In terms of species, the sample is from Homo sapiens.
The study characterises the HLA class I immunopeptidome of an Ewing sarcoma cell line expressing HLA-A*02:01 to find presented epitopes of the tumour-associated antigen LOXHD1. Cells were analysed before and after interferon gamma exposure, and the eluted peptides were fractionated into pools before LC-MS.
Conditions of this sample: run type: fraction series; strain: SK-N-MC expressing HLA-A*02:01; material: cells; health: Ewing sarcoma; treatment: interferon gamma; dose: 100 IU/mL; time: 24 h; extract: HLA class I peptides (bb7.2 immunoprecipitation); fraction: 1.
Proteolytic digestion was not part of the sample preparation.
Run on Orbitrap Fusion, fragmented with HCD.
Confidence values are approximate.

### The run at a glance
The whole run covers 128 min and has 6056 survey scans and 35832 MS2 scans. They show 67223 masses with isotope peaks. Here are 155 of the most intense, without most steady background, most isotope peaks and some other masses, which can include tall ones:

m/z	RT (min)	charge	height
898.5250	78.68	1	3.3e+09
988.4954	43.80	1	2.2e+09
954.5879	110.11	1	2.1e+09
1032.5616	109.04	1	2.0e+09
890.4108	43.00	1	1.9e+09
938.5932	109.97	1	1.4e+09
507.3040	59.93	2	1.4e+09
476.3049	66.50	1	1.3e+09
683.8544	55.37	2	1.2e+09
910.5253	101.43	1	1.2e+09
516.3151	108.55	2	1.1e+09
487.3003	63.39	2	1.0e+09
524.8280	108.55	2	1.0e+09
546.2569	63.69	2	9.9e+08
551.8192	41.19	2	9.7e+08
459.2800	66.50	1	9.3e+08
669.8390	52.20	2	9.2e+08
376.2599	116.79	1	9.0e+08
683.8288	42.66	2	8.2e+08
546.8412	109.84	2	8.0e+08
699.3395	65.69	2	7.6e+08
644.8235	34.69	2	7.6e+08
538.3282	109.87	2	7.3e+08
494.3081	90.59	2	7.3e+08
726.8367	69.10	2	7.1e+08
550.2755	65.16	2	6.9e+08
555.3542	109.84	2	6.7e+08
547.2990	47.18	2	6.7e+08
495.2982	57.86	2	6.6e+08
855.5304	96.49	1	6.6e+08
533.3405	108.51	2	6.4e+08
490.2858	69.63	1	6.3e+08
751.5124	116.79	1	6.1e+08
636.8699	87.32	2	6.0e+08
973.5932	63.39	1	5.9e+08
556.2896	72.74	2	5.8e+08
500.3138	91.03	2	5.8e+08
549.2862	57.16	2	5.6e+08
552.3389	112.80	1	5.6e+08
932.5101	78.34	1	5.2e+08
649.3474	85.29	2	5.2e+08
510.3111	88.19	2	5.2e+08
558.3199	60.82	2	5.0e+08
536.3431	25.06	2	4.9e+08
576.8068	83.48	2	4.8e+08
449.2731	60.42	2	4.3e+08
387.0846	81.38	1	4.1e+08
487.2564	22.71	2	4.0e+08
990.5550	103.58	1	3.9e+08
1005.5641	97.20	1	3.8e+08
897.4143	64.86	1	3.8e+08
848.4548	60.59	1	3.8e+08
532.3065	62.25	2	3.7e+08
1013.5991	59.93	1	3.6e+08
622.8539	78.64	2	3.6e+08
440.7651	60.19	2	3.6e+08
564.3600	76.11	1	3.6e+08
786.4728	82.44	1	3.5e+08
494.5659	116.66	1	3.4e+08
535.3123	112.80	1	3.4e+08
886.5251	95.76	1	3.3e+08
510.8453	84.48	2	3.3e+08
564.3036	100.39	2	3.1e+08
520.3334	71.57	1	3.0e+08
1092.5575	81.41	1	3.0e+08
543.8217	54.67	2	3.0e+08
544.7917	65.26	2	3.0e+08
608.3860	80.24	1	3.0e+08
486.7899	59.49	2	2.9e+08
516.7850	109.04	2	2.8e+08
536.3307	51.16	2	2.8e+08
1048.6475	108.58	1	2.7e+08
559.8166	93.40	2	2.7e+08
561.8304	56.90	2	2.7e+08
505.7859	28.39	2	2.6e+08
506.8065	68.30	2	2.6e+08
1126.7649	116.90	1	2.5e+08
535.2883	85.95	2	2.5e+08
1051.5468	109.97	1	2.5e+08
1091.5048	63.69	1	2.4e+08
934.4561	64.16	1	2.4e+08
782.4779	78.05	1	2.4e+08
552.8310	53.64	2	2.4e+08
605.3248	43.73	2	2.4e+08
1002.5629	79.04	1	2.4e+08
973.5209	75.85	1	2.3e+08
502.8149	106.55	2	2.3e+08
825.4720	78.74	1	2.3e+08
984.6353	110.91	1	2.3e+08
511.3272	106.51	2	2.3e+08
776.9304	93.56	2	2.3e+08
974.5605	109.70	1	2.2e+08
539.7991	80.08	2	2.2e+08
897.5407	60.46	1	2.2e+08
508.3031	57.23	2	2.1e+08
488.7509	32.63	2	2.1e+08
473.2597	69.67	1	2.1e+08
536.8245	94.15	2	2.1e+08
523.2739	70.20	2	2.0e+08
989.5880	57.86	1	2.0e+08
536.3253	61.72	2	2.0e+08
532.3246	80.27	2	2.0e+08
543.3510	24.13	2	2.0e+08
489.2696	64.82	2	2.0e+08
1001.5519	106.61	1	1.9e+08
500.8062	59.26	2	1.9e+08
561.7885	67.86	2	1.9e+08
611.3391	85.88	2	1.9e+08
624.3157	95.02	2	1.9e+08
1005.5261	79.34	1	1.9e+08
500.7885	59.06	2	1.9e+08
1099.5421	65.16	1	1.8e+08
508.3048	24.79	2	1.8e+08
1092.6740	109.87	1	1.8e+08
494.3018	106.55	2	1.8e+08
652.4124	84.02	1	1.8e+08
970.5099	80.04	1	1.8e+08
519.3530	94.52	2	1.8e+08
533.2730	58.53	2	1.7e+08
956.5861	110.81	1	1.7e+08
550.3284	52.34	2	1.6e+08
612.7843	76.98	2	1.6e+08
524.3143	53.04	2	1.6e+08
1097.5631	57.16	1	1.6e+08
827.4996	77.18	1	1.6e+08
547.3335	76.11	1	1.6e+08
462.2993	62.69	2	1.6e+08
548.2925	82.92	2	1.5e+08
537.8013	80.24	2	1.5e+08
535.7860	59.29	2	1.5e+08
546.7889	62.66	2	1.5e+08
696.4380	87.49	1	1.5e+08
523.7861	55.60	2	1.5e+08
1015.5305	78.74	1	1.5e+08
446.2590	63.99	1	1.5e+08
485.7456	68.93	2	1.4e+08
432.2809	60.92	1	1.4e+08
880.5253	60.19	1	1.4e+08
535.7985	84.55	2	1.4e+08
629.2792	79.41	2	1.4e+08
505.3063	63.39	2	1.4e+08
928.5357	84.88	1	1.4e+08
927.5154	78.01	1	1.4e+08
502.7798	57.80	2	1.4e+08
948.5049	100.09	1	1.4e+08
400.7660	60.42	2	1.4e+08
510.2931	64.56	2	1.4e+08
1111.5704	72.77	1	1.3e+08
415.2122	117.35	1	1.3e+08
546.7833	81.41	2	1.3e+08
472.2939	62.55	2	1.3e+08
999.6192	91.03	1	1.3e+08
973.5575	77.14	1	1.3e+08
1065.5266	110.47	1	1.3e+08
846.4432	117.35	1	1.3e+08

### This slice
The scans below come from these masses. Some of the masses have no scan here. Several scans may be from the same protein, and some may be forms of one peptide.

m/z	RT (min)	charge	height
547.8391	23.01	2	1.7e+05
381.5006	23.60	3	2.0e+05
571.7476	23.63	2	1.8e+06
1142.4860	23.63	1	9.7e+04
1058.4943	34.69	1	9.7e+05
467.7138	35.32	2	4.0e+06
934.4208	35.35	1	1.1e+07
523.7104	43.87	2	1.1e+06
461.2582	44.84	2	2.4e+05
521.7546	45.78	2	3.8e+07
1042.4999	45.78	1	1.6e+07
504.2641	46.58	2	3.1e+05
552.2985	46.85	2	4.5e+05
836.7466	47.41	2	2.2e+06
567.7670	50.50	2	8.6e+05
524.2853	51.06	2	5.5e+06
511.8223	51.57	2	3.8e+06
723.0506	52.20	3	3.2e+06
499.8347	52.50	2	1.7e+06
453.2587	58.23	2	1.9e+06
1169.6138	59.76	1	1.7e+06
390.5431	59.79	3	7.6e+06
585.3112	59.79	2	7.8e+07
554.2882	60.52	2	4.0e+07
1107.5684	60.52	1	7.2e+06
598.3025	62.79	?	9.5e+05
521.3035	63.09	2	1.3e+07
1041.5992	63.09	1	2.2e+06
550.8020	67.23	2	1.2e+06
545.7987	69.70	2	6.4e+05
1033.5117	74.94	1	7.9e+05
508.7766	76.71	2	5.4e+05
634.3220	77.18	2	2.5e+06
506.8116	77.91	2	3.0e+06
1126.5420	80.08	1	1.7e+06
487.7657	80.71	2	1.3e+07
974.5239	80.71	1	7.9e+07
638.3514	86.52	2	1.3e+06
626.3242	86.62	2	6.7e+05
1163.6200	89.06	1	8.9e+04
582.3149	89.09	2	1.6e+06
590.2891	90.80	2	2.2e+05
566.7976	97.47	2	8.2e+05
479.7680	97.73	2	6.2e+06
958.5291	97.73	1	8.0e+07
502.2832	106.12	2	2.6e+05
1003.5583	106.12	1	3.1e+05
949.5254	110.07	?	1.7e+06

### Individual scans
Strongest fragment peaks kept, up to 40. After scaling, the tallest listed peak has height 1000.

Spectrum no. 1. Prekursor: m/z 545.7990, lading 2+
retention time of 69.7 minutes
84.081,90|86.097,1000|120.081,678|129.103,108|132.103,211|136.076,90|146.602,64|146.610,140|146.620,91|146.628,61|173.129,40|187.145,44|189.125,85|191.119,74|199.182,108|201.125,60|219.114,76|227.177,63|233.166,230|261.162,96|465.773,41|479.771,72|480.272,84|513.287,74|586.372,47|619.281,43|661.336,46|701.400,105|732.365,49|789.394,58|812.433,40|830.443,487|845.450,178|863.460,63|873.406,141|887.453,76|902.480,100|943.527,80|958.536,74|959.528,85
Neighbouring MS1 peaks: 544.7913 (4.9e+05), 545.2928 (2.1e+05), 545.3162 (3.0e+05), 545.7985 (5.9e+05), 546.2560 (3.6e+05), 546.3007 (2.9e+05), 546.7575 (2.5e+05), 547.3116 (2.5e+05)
Plausible peptides:
#1 FLEDRQLGL (prob. 0.99)
Peak identities:
86.10  immonium L/I
120.08  immonium F
132.10  y1
189.13  y2
233.17  a2
261.16  b2
586.37  y5
661.34  b5
701.40  y6
789.39  b6
812.43  y7-H2O
830.44  y7
902.48  b7
943.53  y8

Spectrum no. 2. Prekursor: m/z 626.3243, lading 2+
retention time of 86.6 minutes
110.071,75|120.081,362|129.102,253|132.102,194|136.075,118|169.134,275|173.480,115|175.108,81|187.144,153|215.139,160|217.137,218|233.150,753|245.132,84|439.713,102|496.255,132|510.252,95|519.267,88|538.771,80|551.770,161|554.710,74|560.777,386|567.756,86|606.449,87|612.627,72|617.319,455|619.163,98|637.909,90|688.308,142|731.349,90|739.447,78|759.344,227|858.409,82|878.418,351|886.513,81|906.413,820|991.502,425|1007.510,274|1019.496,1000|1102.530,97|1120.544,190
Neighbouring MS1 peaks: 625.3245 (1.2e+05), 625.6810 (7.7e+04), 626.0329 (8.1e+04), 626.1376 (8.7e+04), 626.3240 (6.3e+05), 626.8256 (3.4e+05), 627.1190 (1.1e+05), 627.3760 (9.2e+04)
Plausible peptides:
#1 LMDGRDAFLTL (prob. 0.99)
Peak identities:
120.08  immonium F
132.10  y1
215.14  y2-H2O
217.14  a2
233.15  y2
245.13  b2
510.25  b9 2+
551.77  b10-H2O 2+
560.78  b10 2+
617.32  p-H2O 2+
688.31  b6
731.35  a7
759.34  b7
878.42  a8
906.41  b8
991.50  a9
1007.51  y9
1019.50  b9
1102.53  b10-H2O
1120.54  b10

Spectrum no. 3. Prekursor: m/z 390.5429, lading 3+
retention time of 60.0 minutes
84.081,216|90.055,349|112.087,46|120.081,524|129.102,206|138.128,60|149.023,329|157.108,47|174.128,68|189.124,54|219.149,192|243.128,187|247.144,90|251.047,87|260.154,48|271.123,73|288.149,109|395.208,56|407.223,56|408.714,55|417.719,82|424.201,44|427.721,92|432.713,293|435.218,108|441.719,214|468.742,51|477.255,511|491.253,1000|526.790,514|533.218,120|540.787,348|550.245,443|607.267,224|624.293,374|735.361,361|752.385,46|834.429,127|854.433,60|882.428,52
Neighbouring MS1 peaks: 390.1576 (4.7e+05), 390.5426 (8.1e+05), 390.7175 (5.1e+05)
Plausible peptides:
#1 RMFDGKFVVA (prob. 0.99)
Peak identities:
84.08  immonium K-NH3
90.06  y1
112.09  immonium R-NH3
120.08  immonium F
189.12  y2
219.15  int(FV-CO)
247.14  int(FV)
260.15  a2
271.12  b2-NH3
288.15  b2
407.22  a3
432.71  b7-H2O 2+
435.22  b3
441.72  b7 2+
491.25  b8 2+
533.22  b4-NH3
540.79  b9 2+
550.25  b4
607.27  b5
735.36  b6
854.43  a7
882.43  b7

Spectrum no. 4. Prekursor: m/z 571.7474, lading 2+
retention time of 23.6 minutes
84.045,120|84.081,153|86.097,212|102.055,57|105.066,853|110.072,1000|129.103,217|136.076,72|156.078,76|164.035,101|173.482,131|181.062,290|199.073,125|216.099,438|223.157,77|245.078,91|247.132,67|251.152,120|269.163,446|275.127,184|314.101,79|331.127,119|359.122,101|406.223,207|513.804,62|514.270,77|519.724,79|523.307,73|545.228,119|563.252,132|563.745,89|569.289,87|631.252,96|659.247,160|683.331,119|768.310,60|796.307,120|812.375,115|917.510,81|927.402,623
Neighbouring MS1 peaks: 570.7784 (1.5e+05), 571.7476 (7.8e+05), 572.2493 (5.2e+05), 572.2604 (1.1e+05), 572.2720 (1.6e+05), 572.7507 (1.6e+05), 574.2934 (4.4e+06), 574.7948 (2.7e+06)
Plausible peptides:
#1 SQDENYHHL (prob. 0.99)
Peak identities:
84.05  immonium E-H2O
86.10  immonium L/I
102.06  immonium E
110.07  immonium H
136.08  immonium Y
199.07  b2-NH3
216.10  b2
245.08  int(DE)
247.13  int(HH-CO)
251.15  y2-H2O
269.16  y2
275.13  int(HH)
314.10  b3-NH3
331.13  b3
359.12  int(DEN)
406.22  y3
519.72  y8-NH3 2+
569.29  y4
683.33  y5
812.38  y6
927.40  y7

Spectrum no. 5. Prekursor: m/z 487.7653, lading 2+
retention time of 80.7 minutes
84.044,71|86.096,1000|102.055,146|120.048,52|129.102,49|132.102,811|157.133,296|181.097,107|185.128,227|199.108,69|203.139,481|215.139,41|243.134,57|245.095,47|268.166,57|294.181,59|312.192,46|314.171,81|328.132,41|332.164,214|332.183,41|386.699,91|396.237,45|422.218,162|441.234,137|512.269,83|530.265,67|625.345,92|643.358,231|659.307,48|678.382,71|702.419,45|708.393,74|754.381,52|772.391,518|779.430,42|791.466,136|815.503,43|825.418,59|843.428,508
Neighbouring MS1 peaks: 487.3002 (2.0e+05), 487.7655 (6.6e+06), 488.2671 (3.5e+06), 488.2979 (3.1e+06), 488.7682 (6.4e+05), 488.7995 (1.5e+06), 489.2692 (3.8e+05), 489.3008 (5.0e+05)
Plausible peptides:
#1 ALM[Oxidation]PTLEAL (prob. 0.99)
Peak identities:
84.04  immonium E-H2O
86.10  immonium L/I
102.06  immonium E
132.10  y1
157.13  a2
181.10  int(PT-H2O)
185.13  b2
199.11  int(PT)
203.14  y2
215.14  int(TL)
243.13  int(LE)
245.10  int(M[Oxidation]P)
268.17  b3-CH4SO
294.18  int(PTL-H2O)
312.19  int(PTL)
314.17  y3-H2O
332.16  b3
332.18  y3
441.23  int(PTLE)
512.27  int(PTLEA)
530.27  b5
708.39  b7-CH4SO
754.38  b7-H2O
772.39  b7
779.43  b8-CH4SO
825.42  b8-H2O
843.43  b8
Probably co-isolated: ALLEKFLAA, 2+, precursor 488.30. Ions: y6 678.38, b6 702.42, y7 791.47, b7 815.50

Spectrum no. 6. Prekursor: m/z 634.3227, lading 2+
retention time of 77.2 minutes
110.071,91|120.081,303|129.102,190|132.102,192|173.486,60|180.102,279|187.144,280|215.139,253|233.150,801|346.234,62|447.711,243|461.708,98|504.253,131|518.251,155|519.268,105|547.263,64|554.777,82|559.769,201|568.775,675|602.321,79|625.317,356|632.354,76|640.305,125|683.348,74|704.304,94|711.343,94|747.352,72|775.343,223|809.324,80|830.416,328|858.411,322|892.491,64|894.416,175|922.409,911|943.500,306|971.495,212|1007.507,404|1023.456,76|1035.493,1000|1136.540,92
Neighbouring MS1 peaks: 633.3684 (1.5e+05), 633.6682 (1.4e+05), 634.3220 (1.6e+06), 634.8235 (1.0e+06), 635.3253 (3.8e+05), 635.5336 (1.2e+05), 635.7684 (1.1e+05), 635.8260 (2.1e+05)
Compared with scan 2, the neutral mass is about 16.00 Da heavier. Recurring here: scan 2's y1, y2 and y9. Moved by the same mass, divided by the ion's charge: scan 2's b6 to 704.30, b7 to 775.34, b8 to 922.41, b9 to 1035.49, b9 2+ to 518.25.
Plausible peptides:
#1 LM[Oxidation]DGRDAFLTL (prob. 0.99)
Peak identities:
120.08  immonium F
132.10  y1
215.14  y2-H2O
233.15  y2
346.23  y3
461.71  b8 2+
518.25  b9 2+
559.77  b10-H2O 2+
568.78  b10 2+
602.32  p-CH4SO 2+
625.32  p-H2O 2+
640.31  b6-CH4SO
704.30  b6
711.34  b7-CH4SO
775.34  b7
858.41  b8-CH4SO
892.49  y8
894.42  a8
922.41  b8
971.50  b9-CH4SO
1007.51  y9
1035.49  b9
1136.54  b10

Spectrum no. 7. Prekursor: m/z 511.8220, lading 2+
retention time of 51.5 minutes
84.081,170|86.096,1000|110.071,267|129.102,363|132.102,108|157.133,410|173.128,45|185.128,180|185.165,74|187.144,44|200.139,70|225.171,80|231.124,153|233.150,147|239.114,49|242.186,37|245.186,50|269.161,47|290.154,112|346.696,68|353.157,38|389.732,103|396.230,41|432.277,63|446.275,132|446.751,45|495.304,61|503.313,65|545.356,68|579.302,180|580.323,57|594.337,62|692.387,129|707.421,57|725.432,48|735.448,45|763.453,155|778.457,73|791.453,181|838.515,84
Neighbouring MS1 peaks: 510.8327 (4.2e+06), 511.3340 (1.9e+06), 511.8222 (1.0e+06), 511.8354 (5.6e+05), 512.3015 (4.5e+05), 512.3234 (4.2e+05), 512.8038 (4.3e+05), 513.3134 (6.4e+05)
Plausible peptides:
#1 ALLKHTNLL (prob. 0.99)
Peak identities:
84.08  immonium K-NH3
86.10  immonium L/I
110.07  immonium H
132.10  y1
157.13  a2
185.13  b2
239.11  int(HT)
242.19  int(LK)
245.19  y2
353.16  int(HTN)
389.73  b7 2+
446.28  b8 2+
503.31  p-NH3 2+
545.36  b5-H2O
707.42  y6-H2O
725.43  y6
778.46  b7
838.52  y7

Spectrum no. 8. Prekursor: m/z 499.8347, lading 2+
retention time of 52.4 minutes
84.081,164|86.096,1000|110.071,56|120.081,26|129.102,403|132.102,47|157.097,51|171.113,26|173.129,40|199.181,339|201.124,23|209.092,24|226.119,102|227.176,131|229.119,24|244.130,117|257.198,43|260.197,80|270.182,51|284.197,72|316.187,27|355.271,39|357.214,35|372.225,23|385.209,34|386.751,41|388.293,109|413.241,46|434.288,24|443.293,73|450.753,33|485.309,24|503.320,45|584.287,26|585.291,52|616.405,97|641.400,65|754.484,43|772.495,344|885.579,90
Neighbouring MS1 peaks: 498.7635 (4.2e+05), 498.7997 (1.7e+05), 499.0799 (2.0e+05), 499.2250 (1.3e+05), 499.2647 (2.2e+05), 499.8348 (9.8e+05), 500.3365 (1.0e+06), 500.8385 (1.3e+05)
Plausible peptides:
#1 ILGVIDKKL (prob. 0.99)
Peak identities:
84.08  immonium K-NH3
86.10  immonium L/I
129.10  int(GV-CO)
132.10  y1
157.10  int(GV)
171.11  int(LG)
199.18  a2
201.12  int(ID-CO)
227.18  b2
229.12  int(ID)
244.13  int(DK)
257.20  int(KK)
260.20  y2
270.18  int(LGV)
284.20  b3
357.21  int(IDK)
372.23  int(DKK)
385.21  int(GVID)
386.75  y7 2+
388.29  y3
434.29  b8 2+
443.29  y8 2+
485.31  y4-H2O
503.32  y4
616.41  y5
754.48  y7-H2O
772.50  y7
885.58  y8

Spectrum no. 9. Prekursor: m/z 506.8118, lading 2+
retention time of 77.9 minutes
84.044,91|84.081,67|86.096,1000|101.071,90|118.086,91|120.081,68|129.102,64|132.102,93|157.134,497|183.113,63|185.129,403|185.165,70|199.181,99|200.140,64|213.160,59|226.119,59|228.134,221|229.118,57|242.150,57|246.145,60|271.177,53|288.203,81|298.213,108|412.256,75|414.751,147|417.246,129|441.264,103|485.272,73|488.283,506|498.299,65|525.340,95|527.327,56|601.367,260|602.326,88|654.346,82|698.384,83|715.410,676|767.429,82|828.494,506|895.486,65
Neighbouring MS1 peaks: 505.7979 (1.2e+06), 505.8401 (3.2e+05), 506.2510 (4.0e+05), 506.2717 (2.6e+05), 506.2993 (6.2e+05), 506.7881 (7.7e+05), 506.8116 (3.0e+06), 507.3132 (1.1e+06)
Plausible peptides:
#1 ALLNLAERL (prob. 0.99)
Peak identities:
84.04  immonium E-H2O
86.10  immonium L/I
132.10  y1
157.13  a2
185.13  b2
200.14  int(LN-CO)
228.13  int(LN)
271.18  y2-NH3
288.20  y2
298.21  b3
412.26  b4
414.75  y7 2+
417.25  y3
441.26  b8 2+
488.28  y4
498.30  p-NH3 2+
525.34  b5
601.37  y5
698.38  y6-NH3
715.41  y6
828.49  y7

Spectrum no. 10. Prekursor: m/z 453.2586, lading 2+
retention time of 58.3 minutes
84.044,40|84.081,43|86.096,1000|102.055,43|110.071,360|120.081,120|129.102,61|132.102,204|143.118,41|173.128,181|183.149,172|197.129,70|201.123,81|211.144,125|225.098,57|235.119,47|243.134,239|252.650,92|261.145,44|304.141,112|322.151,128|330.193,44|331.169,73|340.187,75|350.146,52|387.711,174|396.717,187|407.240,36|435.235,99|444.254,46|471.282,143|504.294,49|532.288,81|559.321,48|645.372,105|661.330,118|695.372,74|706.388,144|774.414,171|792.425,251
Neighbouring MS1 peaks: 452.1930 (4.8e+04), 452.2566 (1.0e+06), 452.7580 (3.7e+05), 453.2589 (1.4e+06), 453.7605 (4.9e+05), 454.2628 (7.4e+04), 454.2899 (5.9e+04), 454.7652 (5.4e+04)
Plausible peptides:
#1 LPSHPLEL (prob. 0.90)
Peak identities:
84.04  immonium E-H2O
86.10  immonium L/I
102.06  immonium E
110.07  immonium H
132.10  y1
183.15  a2
211.14  b2
225.10  int(SH)
235.12  int(HP)
243.13  y2-H2O
261.15  y2
304.14  int(PSH-H2O)
322.15  int(PSH)
340.19  int(PLE)
387.71  b7 2+
396.72  y7 2+
407.24  a4
435.24  b4
444.25  p-H2O 2+
471.28  y4
504.29  a5
532.29  b5
645.37  b6
661.33  int(PSHPLE)
695.37  y6
774.41  b7
792.43  y7

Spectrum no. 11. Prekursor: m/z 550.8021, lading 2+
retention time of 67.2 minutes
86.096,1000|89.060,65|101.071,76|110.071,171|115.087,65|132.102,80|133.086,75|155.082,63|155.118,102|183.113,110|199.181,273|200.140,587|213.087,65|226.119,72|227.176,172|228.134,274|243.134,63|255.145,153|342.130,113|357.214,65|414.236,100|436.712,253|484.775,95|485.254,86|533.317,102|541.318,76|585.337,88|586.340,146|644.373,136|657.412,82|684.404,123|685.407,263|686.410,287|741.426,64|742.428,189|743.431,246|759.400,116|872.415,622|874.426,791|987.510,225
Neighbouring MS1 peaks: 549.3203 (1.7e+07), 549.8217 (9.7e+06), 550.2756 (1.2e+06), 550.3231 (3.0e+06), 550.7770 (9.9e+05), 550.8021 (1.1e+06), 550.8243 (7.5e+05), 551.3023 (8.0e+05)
Plausible peptides:
#1 ILDDDRIQI (prob. 0.99)
Peak identities:
86.10  immonium L/I
101.07  immonium Q
132.10  y1
199.18  a2
227.18  b2
243.13  y2-NH3
485.25  b8 2+
644.37  y5
759.40  y6
874.43  y7
987.51  y8
Probably co-isolated: RLDSIVGPQL, 2+, precursor 549.32. Ions: y3 357.21, y4 414.24, b5 585.34, b6 684.40, b7 741.43

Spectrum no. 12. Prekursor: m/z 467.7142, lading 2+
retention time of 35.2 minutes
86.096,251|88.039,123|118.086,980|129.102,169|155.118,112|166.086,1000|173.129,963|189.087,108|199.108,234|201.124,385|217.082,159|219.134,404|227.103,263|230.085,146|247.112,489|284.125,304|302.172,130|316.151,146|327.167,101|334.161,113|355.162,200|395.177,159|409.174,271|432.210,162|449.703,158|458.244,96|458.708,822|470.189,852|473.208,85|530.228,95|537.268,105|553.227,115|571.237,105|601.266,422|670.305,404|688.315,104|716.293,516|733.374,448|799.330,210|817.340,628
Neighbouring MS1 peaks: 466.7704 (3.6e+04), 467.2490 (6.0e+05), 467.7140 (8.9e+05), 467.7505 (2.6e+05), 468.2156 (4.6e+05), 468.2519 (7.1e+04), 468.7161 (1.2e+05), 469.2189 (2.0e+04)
Plausible peptides:
#1 VM[Oxidation]PEGADTV (prob. 0.99)
Peak identities:
88.04  immonium D
118.09  y1
189.09  int(DT-CO)
199.11  int(PE-CO)
201.12  y2-H2O
217.08  int(DT)
219.13  y2
227.10  int(PE)
247.11  b2
284.13  int(PEG)
316.15  y3-H2O
334.16  y3
355.16  int(PEGA)
458.71  p-H2O 2+
470.19  int(PEGAD)
473.21  b4
530.23  b5
537.27  b6-CH4SO
571.24  int(PEGADT)
601.27  b6
670.31  y7-H2O
688.32  y7
716.29  b7
799.33  b8-H2O
817.34  b8

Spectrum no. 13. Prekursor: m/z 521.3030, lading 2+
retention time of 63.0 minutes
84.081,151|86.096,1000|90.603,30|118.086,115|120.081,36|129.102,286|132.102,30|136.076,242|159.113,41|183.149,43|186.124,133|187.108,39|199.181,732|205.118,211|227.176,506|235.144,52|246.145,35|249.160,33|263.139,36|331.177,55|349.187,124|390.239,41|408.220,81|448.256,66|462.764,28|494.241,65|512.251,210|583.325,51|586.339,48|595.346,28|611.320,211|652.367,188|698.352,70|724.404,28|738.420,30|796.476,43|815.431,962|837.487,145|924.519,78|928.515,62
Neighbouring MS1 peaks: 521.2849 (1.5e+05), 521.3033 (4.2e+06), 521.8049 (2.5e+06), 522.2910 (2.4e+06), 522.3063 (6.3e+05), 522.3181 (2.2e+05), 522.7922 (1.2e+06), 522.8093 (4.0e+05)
Plausible peptides:
#1 LLYGKYVSV (prob. 0.99)
Peak identities:
84.08  immonium K-NH3
86.10  immonium L/I
118.09  y1
136.08  immonium Y
186.12  int(GK)
187.11  y2-H2O
199.18  a2
205.12  y2
227.18  b2
235.14  int(YV-CO)
263.14  int(YV)
349.19  int(YGK)
390.24  b3
408.22  y7 2+
448.26  int(GKYV)
462.76  b8 2+
512.25  int(YGKY)
595.35  y5
652.37  y6
738.42  b6
815.43  y7
837.49  b7
924.52  b8
928.52  y8

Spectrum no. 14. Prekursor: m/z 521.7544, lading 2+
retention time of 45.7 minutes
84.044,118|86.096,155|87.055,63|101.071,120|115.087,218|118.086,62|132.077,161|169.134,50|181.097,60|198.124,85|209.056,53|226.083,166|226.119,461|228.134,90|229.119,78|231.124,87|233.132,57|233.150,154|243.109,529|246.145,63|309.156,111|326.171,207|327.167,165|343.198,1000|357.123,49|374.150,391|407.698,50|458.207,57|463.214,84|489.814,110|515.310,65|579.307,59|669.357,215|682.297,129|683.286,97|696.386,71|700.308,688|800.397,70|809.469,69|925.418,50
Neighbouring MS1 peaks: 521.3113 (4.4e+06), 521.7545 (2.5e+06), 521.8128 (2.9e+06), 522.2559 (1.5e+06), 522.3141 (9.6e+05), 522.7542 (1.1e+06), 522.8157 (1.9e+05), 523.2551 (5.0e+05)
Plausible peptides:
#1 NQMPTQPQV (prob. 0.99)
Peak identities:
84.04  immonium Q-NH3
87.06  a1
101.07  immonium Q
118.09  y1
198.12  int(QP-CO)
226.08  b2-NH3
226.12  int(QP)
228.13  y2-H2O
229.12  y2-NH3
243.11  b2
246.15  y2
309.16  int(PTQ-H2O)
326.17  y3-NH3
327.17  int(PTQ)
343.20  y3
357.12  b3-NH3
374.15  b3
458.21  int(QMPT)
669.36  y6
682.30  b6-H2O
683.29  b6-NH3
700.31  b6
800.40  y7
925.42  b8

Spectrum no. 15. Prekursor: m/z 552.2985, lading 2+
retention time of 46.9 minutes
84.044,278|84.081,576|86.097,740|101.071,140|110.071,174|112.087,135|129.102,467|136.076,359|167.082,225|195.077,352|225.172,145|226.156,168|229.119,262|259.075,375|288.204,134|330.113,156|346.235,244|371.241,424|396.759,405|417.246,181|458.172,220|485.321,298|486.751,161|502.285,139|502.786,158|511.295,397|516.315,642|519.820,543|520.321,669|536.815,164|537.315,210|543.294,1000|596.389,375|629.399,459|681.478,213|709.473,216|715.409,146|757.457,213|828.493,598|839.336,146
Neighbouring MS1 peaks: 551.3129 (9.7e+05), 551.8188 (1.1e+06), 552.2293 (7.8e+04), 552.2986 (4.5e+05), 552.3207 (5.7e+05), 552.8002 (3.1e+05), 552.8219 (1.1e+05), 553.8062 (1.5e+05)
Plausible peptides:
#1 QM[Oxidation]AQIVERL (prob. 0.99)
Peak identities:
84.04  immonium E-H2O
86.10  immonium L/I
101.07  a1
112.09  immonium R-NH3
259.08  b2-NH3
288.20  y2
330.11  b3-NH3
417.25  y3
458.17  b4-NH3
486.75  b8 2+
516.32  y4
543.29  p-H2O 2+
629.40  y5
757.46  y6
828.49  y7

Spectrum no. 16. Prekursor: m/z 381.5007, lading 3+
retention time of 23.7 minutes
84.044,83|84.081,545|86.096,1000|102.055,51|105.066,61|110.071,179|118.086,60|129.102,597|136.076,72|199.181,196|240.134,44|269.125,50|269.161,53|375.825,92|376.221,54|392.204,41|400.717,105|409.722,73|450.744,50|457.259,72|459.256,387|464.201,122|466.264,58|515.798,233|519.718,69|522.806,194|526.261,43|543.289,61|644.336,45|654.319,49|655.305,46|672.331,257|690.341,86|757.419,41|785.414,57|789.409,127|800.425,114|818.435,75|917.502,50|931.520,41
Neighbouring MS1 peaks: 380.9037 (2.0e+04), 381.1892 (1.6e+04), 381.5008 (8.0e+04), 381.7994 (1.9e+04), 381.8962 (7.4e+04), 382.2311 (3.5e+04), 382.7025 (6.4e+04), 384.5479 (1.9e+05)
Plausible peptides:
#1 SQDENYHHL (prob. 0.90)
Peak identities:
84.04  immonium E-H2O
86.10  immonium L/I
102.06  immonium E
110.07  immonium H
136.08  immonium Y
269.16  y2
375.83  p-NH3 3+
464.20  y7 2+
519.72  y8-NH3 2+

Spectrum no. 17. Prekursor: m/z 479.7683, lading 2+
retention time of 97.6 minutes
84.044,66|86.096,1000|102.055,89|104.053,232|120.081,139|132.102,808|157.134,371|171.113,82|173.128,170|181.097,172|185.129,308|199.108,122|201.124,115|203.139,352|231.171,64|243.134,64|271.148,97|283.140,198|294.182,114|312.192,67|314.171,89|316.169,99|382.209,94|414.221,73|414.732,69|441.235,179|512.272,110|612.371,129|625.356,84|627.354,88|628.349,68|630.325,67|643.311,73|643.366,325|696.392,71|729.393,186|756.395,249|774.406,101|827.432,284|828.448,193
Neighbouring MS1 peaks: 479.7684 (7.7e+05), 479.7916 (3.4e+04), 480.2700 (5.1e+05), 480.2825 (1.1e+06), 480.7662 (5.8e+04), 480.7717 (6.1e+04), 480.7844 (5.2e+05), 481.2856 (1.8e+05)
Relative to scan 5, this peptide measures about 15.99 Da lighter. Shared peaks include scan 5's b2, y1 and y2. Moved by the same mass: scan 5's b3 to 316.17, b7 to 756.40, b8 to 827.43.
Plausible peptides:
#1 ALMPTLEAL (prob. 0.99)
Peak identities:
84.04  immonium E-H2O
86.10  immonium L/I
102.06  immonium E
104.05  immonium M
132.10  y1
157.13  a2
171.11  int(PT-CO)
181.10  int(PT-H2O)
185.13  b2
199.11  int(PT)
203.14  y2
243.13  int(LE)
294.18  int(PTL-H2O)
312.19  int(PTL)
314.17  y3-H2O
316.17  b3
441.24  int(PTLE)
512.27  int(PTLEA)
625.36  y6-H2O
627.35  b6
643.37  y6
756.40  b7
774.41  y7
827.43  b8

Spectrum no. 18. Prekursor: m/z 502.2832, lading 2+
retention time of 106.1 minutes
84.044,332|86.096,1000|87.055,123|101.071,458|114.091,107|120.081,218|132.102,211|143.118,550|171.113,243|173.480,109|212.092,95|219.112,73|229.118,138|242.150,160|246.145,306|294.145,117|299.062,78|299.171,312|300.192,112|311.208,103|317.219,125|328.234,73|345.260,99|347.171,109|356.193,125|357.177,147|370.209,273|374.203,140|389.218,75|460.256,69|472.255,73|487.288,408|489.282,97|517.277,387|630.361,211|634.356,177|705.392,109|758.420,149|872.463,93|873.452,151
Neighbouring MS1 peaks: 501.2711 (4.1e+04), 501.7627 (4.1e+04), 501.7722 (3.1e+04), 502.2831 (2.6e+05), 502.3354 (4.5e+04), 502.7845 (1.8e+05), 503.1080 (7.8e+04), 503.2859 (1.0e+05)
Plausible peptides:
#1 GLQAFLQNL (prob. 0.99)
Peak identities:
84.04  immonium Q-NH3
86.10  immonium L/I
87.06  immonium N
101.07  immonium Q
114.09  y1-H2O
120.08  immonium F
132.10  y1
143.12  a2
171.11  b2
219.11  int(AF)
229.12  y2-NH3
242.15  int(LQ)
246.15  y2
299.17  b3
347.17  int(QAF)
356.19  y3-H2O
357.18  y3-NH3
370.21  b4
374.20  y3
389.22  int(FLQ)
460.26  int(LQAF)
487.29  y4
489.28  a5
517.28  b5
630.36  b6
634.36  y5
705.39  y6
758.42  b7
872.46  b8

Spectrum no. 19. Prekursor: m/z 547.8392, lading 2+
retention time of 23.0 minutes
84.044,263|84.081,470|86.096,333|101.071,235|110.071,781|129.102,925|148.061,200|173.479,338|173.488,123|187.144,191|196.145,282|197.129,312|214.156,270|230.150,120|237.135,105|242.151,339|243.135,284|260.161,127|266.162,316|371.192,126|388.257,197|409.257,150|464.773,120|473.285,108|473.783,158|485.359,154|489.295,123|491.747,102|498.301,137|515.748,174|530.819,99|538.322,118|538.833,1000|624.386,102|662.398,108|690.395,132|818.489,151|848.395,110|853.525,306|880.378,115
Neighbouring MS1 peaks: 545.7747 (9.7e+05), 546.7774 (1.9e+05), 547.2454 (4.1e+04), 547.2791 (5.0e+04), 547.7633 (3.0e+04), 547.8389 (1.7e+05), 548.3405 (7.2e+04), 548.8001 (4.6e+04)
Plausible peptides:
#1 QLTKVHKQL (prob. 0.98)
Peak identities:
84.04  immonium Q-NH3
84.08  immonium K-NH3
86.10  immonium L/I
101.07  a1
110.07  immonium H
214.16  a2
230.15  int(TK)
237.14  int(VH)
242.15  b2
243.14  y2-NH3
260.16  y2
266.16  int(HK)
388.26  y3
409.26  b7-H2O 2+
473.29  b8-H2O 2+
473.78  b8-NH3 2+
538.83  p-H2O 2+
624.39  y5
690.40  b6-NH3
818.49  b7-NH3
853.53  y7

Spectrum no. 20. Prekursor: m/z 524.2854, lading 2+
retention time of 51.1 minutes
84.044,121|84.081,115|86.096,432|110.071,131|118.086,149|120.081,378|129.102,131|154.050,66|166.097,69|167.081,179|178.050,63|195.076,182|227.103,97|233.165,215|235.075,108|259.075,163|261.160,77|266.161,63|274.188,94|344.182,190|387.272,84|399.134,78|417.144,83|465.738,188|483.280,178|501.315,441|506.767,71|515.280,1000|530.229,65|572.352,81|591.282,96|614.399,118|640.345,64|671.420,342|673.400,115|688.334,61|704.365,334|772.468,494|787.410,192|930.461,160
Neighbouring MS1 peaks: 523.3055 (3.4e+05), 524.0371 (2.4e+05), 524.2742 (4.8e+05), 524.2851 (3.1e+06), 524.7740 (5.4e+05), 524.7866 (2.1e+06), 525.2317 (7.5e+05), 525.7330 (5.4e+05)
Plausible peptides:
#1 QM[Oxidation]TGINLRV (prob. 0.99)
Peak identities:
84.04  immonium Q-NH3
86.10  immonium L/I
118.09  y1
259.08  b2-NH3
274.19  y2
387.27  y3
417.14  b4-NH3
501.32  y4
515.28  p-H2O 2+
530.23  b5-NH3
614.40  y5
671.42  y6
772.47  y7

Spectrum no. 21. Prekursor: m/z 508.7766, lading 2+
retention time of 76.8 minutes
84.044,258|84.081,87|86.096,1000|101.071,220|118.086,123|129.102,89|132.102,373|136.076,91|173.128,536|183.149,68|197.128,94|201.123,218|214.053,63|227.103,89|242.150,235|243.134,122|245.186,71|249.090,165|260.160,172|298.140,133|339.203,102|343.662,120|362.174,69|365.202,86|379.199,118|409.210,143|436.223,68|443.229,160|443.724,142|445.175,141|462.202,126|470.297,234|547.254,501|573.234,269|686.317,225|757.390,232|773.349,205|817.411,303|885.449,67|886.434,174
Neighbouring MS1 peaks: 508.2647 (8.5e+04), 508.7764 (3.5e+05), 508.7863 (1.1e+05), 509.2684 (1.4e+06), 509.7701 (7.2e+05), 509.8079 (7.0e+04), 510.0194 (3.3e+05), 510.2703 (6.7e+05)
Plausible peptides:
#1 TM[Oxidation]LGQPLQL (prob. 0.99)
Peak identities:
84.04  immonium Q-NH3
86.10  immonium L/I
101.07  immonium Q
132.10  y1
242.15  y2-H2O
243.13  y2-NH3
249.09  b2
260.16  y2
339.20  int(QPL)
362.17  b3
470.30  y4
547.25  b5
757.39  b7
885.45  b8

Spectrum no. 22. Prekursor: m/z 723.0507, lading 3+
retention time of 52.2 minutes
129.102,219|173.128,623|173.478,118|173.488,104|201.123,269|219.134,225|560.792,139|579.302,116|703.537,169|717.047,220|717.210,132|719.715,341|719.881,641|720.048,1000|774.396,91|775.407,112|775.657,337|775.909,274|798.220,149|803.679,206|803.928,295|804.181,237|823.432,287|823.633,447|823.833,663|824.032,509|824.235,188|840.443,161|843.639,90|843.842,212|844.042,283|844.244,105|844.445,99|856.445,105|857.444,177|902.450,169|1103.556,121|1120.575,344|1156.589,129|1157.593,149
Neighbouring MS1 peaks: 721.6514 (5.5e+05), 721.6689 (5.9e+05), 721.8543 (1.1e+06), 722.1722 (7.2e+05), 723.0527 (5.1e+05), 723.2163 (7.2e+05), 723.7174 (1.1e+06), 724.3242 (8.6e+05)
Plausible peptides: no peptide assigned

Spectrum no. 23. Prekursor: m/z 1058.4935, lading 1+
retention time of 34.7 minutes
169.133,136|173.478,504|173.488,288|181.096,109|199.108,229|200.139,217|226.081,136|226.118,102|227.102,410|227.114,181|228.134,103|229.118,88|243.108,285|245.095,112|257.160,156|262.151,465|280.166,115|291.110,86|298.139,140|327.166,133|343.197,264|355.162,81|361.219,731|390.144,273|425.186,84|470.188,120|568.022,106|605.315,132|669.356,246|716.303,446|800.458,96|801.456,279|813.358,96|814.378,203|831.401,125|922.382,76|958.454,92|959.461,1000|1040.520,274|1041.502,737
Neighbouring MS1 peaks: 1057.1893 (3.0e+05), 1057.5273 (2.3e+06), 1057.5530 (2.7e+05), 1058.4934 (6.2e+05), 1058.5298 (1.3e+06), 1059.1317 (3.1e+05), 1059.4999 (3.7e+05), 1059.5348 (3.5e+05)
Relative to scan 14, this peptide measures about 15.99 Da heavier. Shared peaks include scan 14's b2, y3 and y6. Shifted by that mass: that scan's b3 to 390.14, b6 to 716.30.
Plausible peptides:
#1 NQM[Oxidation]PTQPQV (prob. 0.99)
Peak identities:
228.13  y2-H2O
243.11  b2
343.20  y3
390.14  b3
669.36  y6
716.30  b6
813.36  b7

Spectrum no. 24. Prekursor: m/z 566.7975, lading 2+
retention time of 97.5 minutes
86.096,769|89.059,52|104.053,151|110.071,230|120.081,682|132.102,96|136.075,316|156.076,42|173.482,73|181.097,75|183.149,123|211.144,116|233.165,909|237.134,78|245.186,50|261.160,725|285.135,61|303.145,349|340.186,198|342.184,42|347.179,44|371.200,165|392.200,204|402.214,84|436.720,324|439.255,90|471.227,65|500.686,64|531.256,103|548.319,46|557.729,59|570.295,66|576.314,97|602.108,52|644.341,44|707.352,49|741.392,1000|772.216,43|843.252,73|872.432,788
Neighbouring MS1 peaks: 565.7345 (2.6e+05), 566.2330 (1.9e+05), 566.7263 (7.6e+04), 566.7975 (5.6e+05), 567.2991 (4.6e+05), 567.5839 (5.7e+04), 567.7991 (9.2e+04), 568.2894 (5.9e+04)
Plausible peptides:
#1 FIMPIEVHF (prob. 0.99)
Peak identities:
86.10  immonium L/I
104.05  immonium M
110.07  immonium H
120.08  immonium F
183.15  int(PI-CO)
211.14  int(PI)
233.17  a2
237.13  int(VH)
261.16  b2
285.14  y2-H2O
303.15  y2
340.19  int(PIE)
342.18  int(IMP)
371.20  y6 2+
392.20  b3
402.21  y3
436.72  y7 2+
439.26  int(PIEV)
471.23  int(MPIE)
531.26  y4
576.31  int(PIEVH)
644.34  y5
741.39  y6
872.43  y7

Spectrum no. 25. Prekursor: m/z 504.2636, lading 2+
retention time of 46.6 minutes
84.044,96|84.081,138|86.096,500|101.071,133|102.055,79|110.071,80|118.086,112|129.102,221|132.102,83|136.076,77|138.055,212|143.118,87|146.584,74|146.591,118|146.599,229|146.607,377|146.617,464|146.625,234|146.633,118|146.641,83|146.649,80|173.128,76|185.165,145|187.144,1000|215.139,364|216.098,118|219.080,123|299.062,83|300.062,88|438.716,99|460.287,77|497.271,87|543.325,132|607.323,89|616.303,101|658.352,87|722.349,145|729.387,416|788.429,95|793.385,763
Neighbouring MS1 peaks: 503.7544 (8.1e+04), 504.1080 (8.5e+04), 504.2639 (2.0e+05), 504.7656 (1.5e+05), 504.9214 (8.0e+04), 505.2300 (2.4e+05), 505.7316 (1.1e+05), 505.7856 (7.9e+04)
Plausible peptides:
#1 TLADM[Oxidation]ATRL (prob. 0.99)
Peak identities:
86.10  immonium L/I
132.10  y1
187.14  a2
215.14  b2
219.08  int(M[Oxidation]A)
438.72  b8 2+
460.29  y4
543.33  y5-CH4SO
607.32  y5
658.35  y6-CH4SO
722.35  y6
729.39  y7-CH4SO
793.39  y7

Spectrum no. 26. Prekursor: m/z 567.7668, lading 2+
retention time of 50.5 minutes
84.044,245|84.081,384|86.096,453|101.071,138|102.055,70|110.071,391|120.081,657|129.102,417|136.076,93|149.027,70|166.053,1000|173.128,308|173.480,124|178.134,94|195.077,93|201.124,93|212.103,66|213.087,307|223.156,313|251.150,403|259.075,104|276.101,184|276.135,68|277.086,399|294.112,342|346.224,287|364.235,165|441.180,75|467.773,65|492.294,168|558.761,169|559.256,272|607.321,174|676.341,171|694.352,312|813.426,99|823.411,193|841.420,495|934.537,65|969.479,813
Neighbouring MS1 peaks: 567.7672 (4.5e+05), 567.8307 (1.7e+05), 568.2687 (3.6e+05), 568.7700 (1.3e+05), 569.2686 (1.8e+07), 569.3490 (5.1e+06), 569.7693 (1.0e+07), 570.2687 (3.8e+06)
Plausible peptides:
#1 HLLQDAYM[Oxidation]Q (prob. 0.90)
Peak identities:
84.04  immonium Q-NH3
86.10  immonium L/I
101.07  immonium Q
110.07  immonium H
136.08  immonium Y
223.16  a2
251.15  b2
276.10  y2-H2O
277.09  y2-NH3
294.11  y2
346.22  b3-H2O
364.24  b3
492.29  b4
558.76  p-H2O 2+
559.26  p-NH3 2+
607.32  b5
813.43  a7
823.41  b7-H2O
841.42  b7

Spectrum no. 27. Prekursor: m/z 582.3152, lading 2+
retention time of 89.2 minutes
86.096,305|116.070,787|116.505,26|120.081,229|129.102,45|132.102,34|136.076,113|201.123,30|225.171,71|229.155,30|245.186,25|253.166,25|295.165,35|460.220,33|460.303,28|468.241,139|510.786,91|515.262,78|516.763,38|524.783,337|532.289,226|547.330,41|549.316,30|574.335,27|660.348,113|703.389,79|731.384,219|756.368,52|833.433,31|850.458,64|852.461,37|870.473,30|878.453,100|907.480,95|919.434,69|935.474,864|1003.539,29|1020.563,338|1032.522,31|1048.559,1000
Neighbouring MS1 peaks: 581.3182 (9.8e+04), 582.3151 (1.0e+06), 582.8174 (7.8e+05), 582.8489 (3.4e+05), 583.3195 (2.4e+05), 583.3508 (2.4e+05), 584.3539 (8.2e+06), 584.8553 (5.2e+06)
Plausible peptides:
#1 RLFDQAFGLP (prob. 0.99)
Peak identities:
86.10  immonium L/I
116.07  y1
120.08  immonium F
229.16  y2
253.17  b2-NH3
468.24  b8 2+
515.26  b4-NH3
524.78  b9 2+
532.29  b4
660.35  b5
703.39  a6
731.38  b6
850.46  a7
878.45  b7
907.48  a8
935.47  b8
1020.56  a9
1048.56  b9

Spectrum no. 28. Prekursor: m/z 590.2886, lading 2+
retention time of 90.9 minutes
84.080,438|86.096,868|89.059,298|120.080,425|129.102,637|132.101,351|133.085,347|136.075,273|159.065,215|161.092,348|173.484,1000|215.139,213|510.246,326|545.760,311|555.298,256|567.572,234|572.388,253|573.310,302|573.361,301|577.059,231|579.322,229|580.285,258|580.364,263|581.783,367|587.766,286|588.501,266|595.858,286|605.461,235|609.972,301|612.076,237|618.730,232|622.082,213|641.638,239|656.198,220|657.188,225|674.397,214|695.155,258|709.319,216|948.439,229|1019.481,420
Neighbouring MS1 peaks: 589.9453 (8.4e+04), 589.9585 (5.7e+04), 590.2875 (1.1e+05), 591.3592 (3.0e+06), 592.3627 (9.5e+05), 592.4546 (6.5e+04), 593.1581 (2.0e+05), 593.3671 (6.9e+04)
Plausible peptides: no peptide assigned

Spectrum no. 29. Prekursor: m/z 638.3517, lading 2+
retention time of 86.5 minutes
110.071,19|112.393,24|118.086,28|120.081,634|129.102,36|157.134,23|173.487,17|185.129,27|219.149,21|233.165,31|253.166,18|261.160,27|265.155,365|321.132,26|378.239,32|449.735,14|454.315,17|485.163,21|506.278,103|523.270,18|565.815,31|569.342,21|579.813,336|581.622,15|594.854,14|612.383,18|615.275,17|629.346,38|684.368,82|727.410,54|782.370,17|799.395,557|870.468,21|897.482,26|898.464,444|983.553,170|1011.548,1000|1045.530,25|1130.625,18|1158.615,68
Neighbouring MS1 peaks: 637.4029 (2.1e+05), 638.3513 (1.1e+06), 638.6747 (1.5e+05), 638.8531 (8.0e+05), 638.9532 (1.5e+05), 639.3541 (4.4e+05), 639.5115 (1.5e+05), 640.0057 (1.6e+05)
Plausible peptides:
#1 ALIRDDDVLFV (prob. 0.99)
Peak identities:
118.09  y1
120.08  immonium F
157.13  a2
185.13  b2
233.17  int(LF-CO)
261.16  int(LF)
265.16  y2
378.24  y3
449.74  b8 2+
454.32  b4
506.28  b9 2+
569.34  b5
579.81  b10 2+
629.35  p-H2O 2+
684.37  b6
782.37  b7-NH3
799.40  b7
870.47  a8
898.46  b8
983.55  a9
1011.55  b9
1130.63  a10
1158.62  b10

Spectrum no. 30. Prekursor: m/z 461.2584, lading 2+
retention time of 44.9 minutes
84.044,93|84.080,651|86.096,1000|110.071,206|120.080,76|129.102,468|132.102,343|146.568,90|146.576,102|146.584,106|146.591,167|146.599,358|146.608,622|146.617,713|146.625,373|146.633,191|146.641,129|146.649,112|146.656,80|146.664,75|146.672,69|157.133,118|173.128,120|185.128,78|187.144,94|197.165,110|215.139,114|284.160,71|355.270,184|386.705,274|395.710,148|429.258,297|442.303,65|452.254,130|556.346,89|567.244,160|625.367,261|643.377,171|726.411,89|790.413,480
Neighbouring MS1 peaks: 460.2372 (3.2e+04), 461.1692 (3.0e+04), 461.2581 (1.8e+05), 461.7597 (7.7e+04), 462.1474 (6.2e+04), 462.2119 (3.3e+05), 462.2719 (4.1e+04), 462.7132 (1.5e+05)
Plausible peptides:
#1 KLLSGGSM[Oxidation]L (prob. 0.99)
Peak identities:
84.08  immonium K-NH3
86.10  immonium L/I
132.10  y1
215.14  y2-CH4SO
355.27  b3
386.71  b8-H2O 2+
395.71  b8 2+
429.26  p-CH4SO 2+
442.30  b4
452.25  p-H2O 2+
556.35  b6
567.24  y6
625.37  b7-H2O
643.38  b7
726.41  b8-CH4SO
790.41  b8

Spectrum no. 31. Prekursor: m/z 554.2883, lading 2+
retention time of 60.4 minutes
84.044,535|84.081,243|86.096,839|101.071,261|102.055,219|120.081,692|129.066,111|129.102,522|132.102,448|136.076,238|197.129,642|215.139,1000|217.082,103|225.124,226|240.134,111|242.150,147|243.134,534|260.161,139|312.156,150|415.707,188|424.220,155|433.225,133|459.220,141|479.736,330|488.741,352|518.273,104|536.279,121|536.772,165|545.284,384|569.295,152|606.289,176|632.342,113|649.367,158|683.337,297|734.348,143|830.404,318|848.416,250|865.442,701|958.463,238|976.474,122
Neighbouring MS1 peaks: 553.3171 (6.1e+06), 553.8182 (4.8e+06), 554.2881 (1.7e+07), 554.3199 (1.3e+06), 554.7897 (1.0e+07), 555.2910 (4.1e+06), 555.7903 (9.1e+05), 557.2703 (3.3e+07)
Plausible peptides:
#1 ELSEKNFQL (prob. 0.95)
Peak identities:
84.04  immonium E-H2O
84.08  immonium K-NH3
86.10  immonium L/I
101.07  immonium Q
102.06  a1
120.08  immonium F
132.10  y1
215.14  a2
217.08  int(SE)
225.12  b2-H2O
242.15  y2-H2O
243.13  b2
260.16  y2
312.16  b3-H2O
415.71  b7-H2O 2+
424.22  y7-H2O 2+
433.23  y7 2+
459.22  int(SEKN)
479.74  b8-H2O 2+
488.74  b8 2+
518.27  int(KNFQ)
545.28  p-H2O 2+
569.30  b5-H2O
632.34  y5-NH3
649.37  y5
683.34  b6-H2O
830.40  b7-H2O
848.42  b7
865.44  y7
958.46  b8-H2O
976.47  b8

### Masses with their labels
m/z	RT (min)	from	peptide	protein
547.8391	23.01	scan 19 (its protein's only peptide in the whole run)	QLTKVHKQL	KIF5B (or a close relative) (rests on one peptide)
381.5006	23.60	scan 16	SQDENYHHL	RNF38
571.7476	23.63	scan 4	SQDENYHHL	RNF38
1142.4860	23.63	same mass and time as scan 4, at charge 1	SQDENYHHL	RNF38
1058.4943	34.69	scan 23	NQM[Oxidation]PTQPQV	EP300
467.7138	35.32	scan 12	VM[Oxidation]PEGADTV	MLLT1
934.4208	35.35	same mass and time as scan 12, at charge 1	VM[Oxidation]PEGADTV	MLLT1
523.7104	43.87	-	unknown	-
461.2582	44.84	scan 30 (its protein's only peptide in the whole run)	KLLSGGSM[Oxidation]L	STK39 (rests on one peptide)
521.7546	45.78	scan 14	NQMPTQPQV	EP300
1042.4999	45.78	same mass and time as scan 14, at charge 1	NQMPTQPQV	EP300
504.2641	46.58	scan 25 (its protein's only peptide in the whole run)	TLADM[Oxidation]ATRL	ACAD8 (rests on one peptide)
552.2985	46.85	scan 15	QM[Oxidation]AQIVERL	HERC1
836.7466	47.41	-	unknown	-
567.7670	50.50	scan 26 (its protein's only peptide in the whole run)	HLLQDAYM[Oxidation]Q	BMP2K (rests on one peptide)
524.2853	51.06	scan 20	QM[Oxidation]TGINLRV	KCTD9
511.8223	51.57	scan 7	ALLKHTNLL	HERC1
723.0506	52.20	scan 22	unknown	-
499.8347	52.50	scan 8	ILGVIDKKL	CAPRIN1
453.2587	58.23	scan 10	LPSHPLEL	POMP
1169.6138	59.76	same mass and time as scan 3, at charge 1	RMFDGKFVVA	UHMK1
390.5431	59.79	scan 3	RMFDGKFVVA	UHMK1
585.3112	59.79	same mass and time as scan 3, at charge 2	RMFDGKFVVA	UHMK1
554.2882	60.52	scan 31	ELSEKNFQL	POMP
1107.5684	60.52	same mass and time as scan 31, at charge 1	ELSEKNFQL	POMP
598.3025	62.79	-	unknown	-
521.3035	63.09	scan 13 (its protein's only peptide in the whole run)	LLYGKYVSV	TMEM222 (rests on one peptide)
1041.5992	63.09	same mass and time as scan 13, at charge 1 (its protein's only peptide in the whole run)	LLYGKYVSV	TMEM222 (rests on one peptide)
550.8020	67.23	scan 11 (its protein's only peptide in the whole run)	ILDDDRIQI	FRRS1 (rests on one peptide)
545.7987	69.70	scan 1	FLEDRQLGL	SNX16
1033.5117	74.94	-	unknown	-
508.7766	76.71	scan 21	TM[Oxidation]LGQPLQL	HERC1
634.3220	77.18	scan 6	LM[Oxidation]DGRDAFLTL	EP300 (or a close relative)
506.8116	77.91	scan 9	ALLNLAERL	RNF38 (or a close relative)
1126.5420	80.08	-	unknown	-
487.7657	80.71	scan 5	ALM[Oxidation]PTLEAL	EP300 (or a close relative)
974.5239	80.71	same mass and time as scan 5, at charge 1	ALM[Oxidation]PTLEAL	EP300 (or a close relative)
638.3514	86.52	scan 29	ALIRDDDVLFV	KCTD9
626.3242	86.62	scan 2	LMDGRDAFLTL	EP300 (or a close relative)
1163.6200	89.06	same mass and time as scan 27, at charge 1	RLFDQAFGLP	HSPB1
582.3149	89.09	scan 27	RLFDQAFGLP	HSPB1
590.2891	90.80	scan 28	unknown	-
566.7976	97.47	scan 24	FIMPIEVHF	MLLT1
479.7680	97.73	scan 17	ALMPTLEAL	EP300 (or a close relative)
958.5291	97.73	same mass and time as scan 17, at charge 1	ALMPTLEAL	EP300 (or a close relative)
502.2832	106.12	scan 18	GLQAFLQNL	SNX16
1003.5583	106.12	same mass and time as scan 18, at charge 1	GLQAFLQNL	SNX16
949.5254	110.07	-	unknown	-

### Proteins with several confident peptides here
- Scans 1 and 18: 2 peptides of Sorting nexin-16 (SNX16, P57768). These scans cover residues 180-195 of its 344 residues.
- Scans 2, 5, 6, 14, 17 and 23: 3 peptides of Histone acetyltransferase p300 (EP300, Q09472). These scans cover residues 478-486, 1057-1065 and 1623-1633 of its 2414 residues. 2 of the peptides could also come from a close relative.
- Scans 4, 9 and 16: 2 peptides of E3 ubiquitin-protein ligase RNF38 (RNF38, Q9H0F5). These scans cover residues 139-147 and 422-430 of its 515 residues. 1 of the peptides could also come from a close relative.
- Scans 7, 15 and 21: 3 peptides of Probable E3 ubiquitin-protein ligase HERC1 (HERC1, Q15751). These scans cover residues 1270-1278, 1790-1798 and 1976-1984 of its 4861 residues.
- Scans 10 and 31: 2 peptides of Proteasome maturation protein (POMP, Q9Y244). These scans cover residues 43-57 of its 141 residues.
- Scans 12 and 24: 2 peptides of Protein ENL (MLLT1, Q03111). These scans cover residues 81-89 and 143-151 of its 559 residues.
- Scans 20 and 29: 2 peptides of BTB/POZ domain-containing protein KCTD9 (KCTD9, Q7L273). These scans cover residues 54-64 and 319-327 of its 389 residues.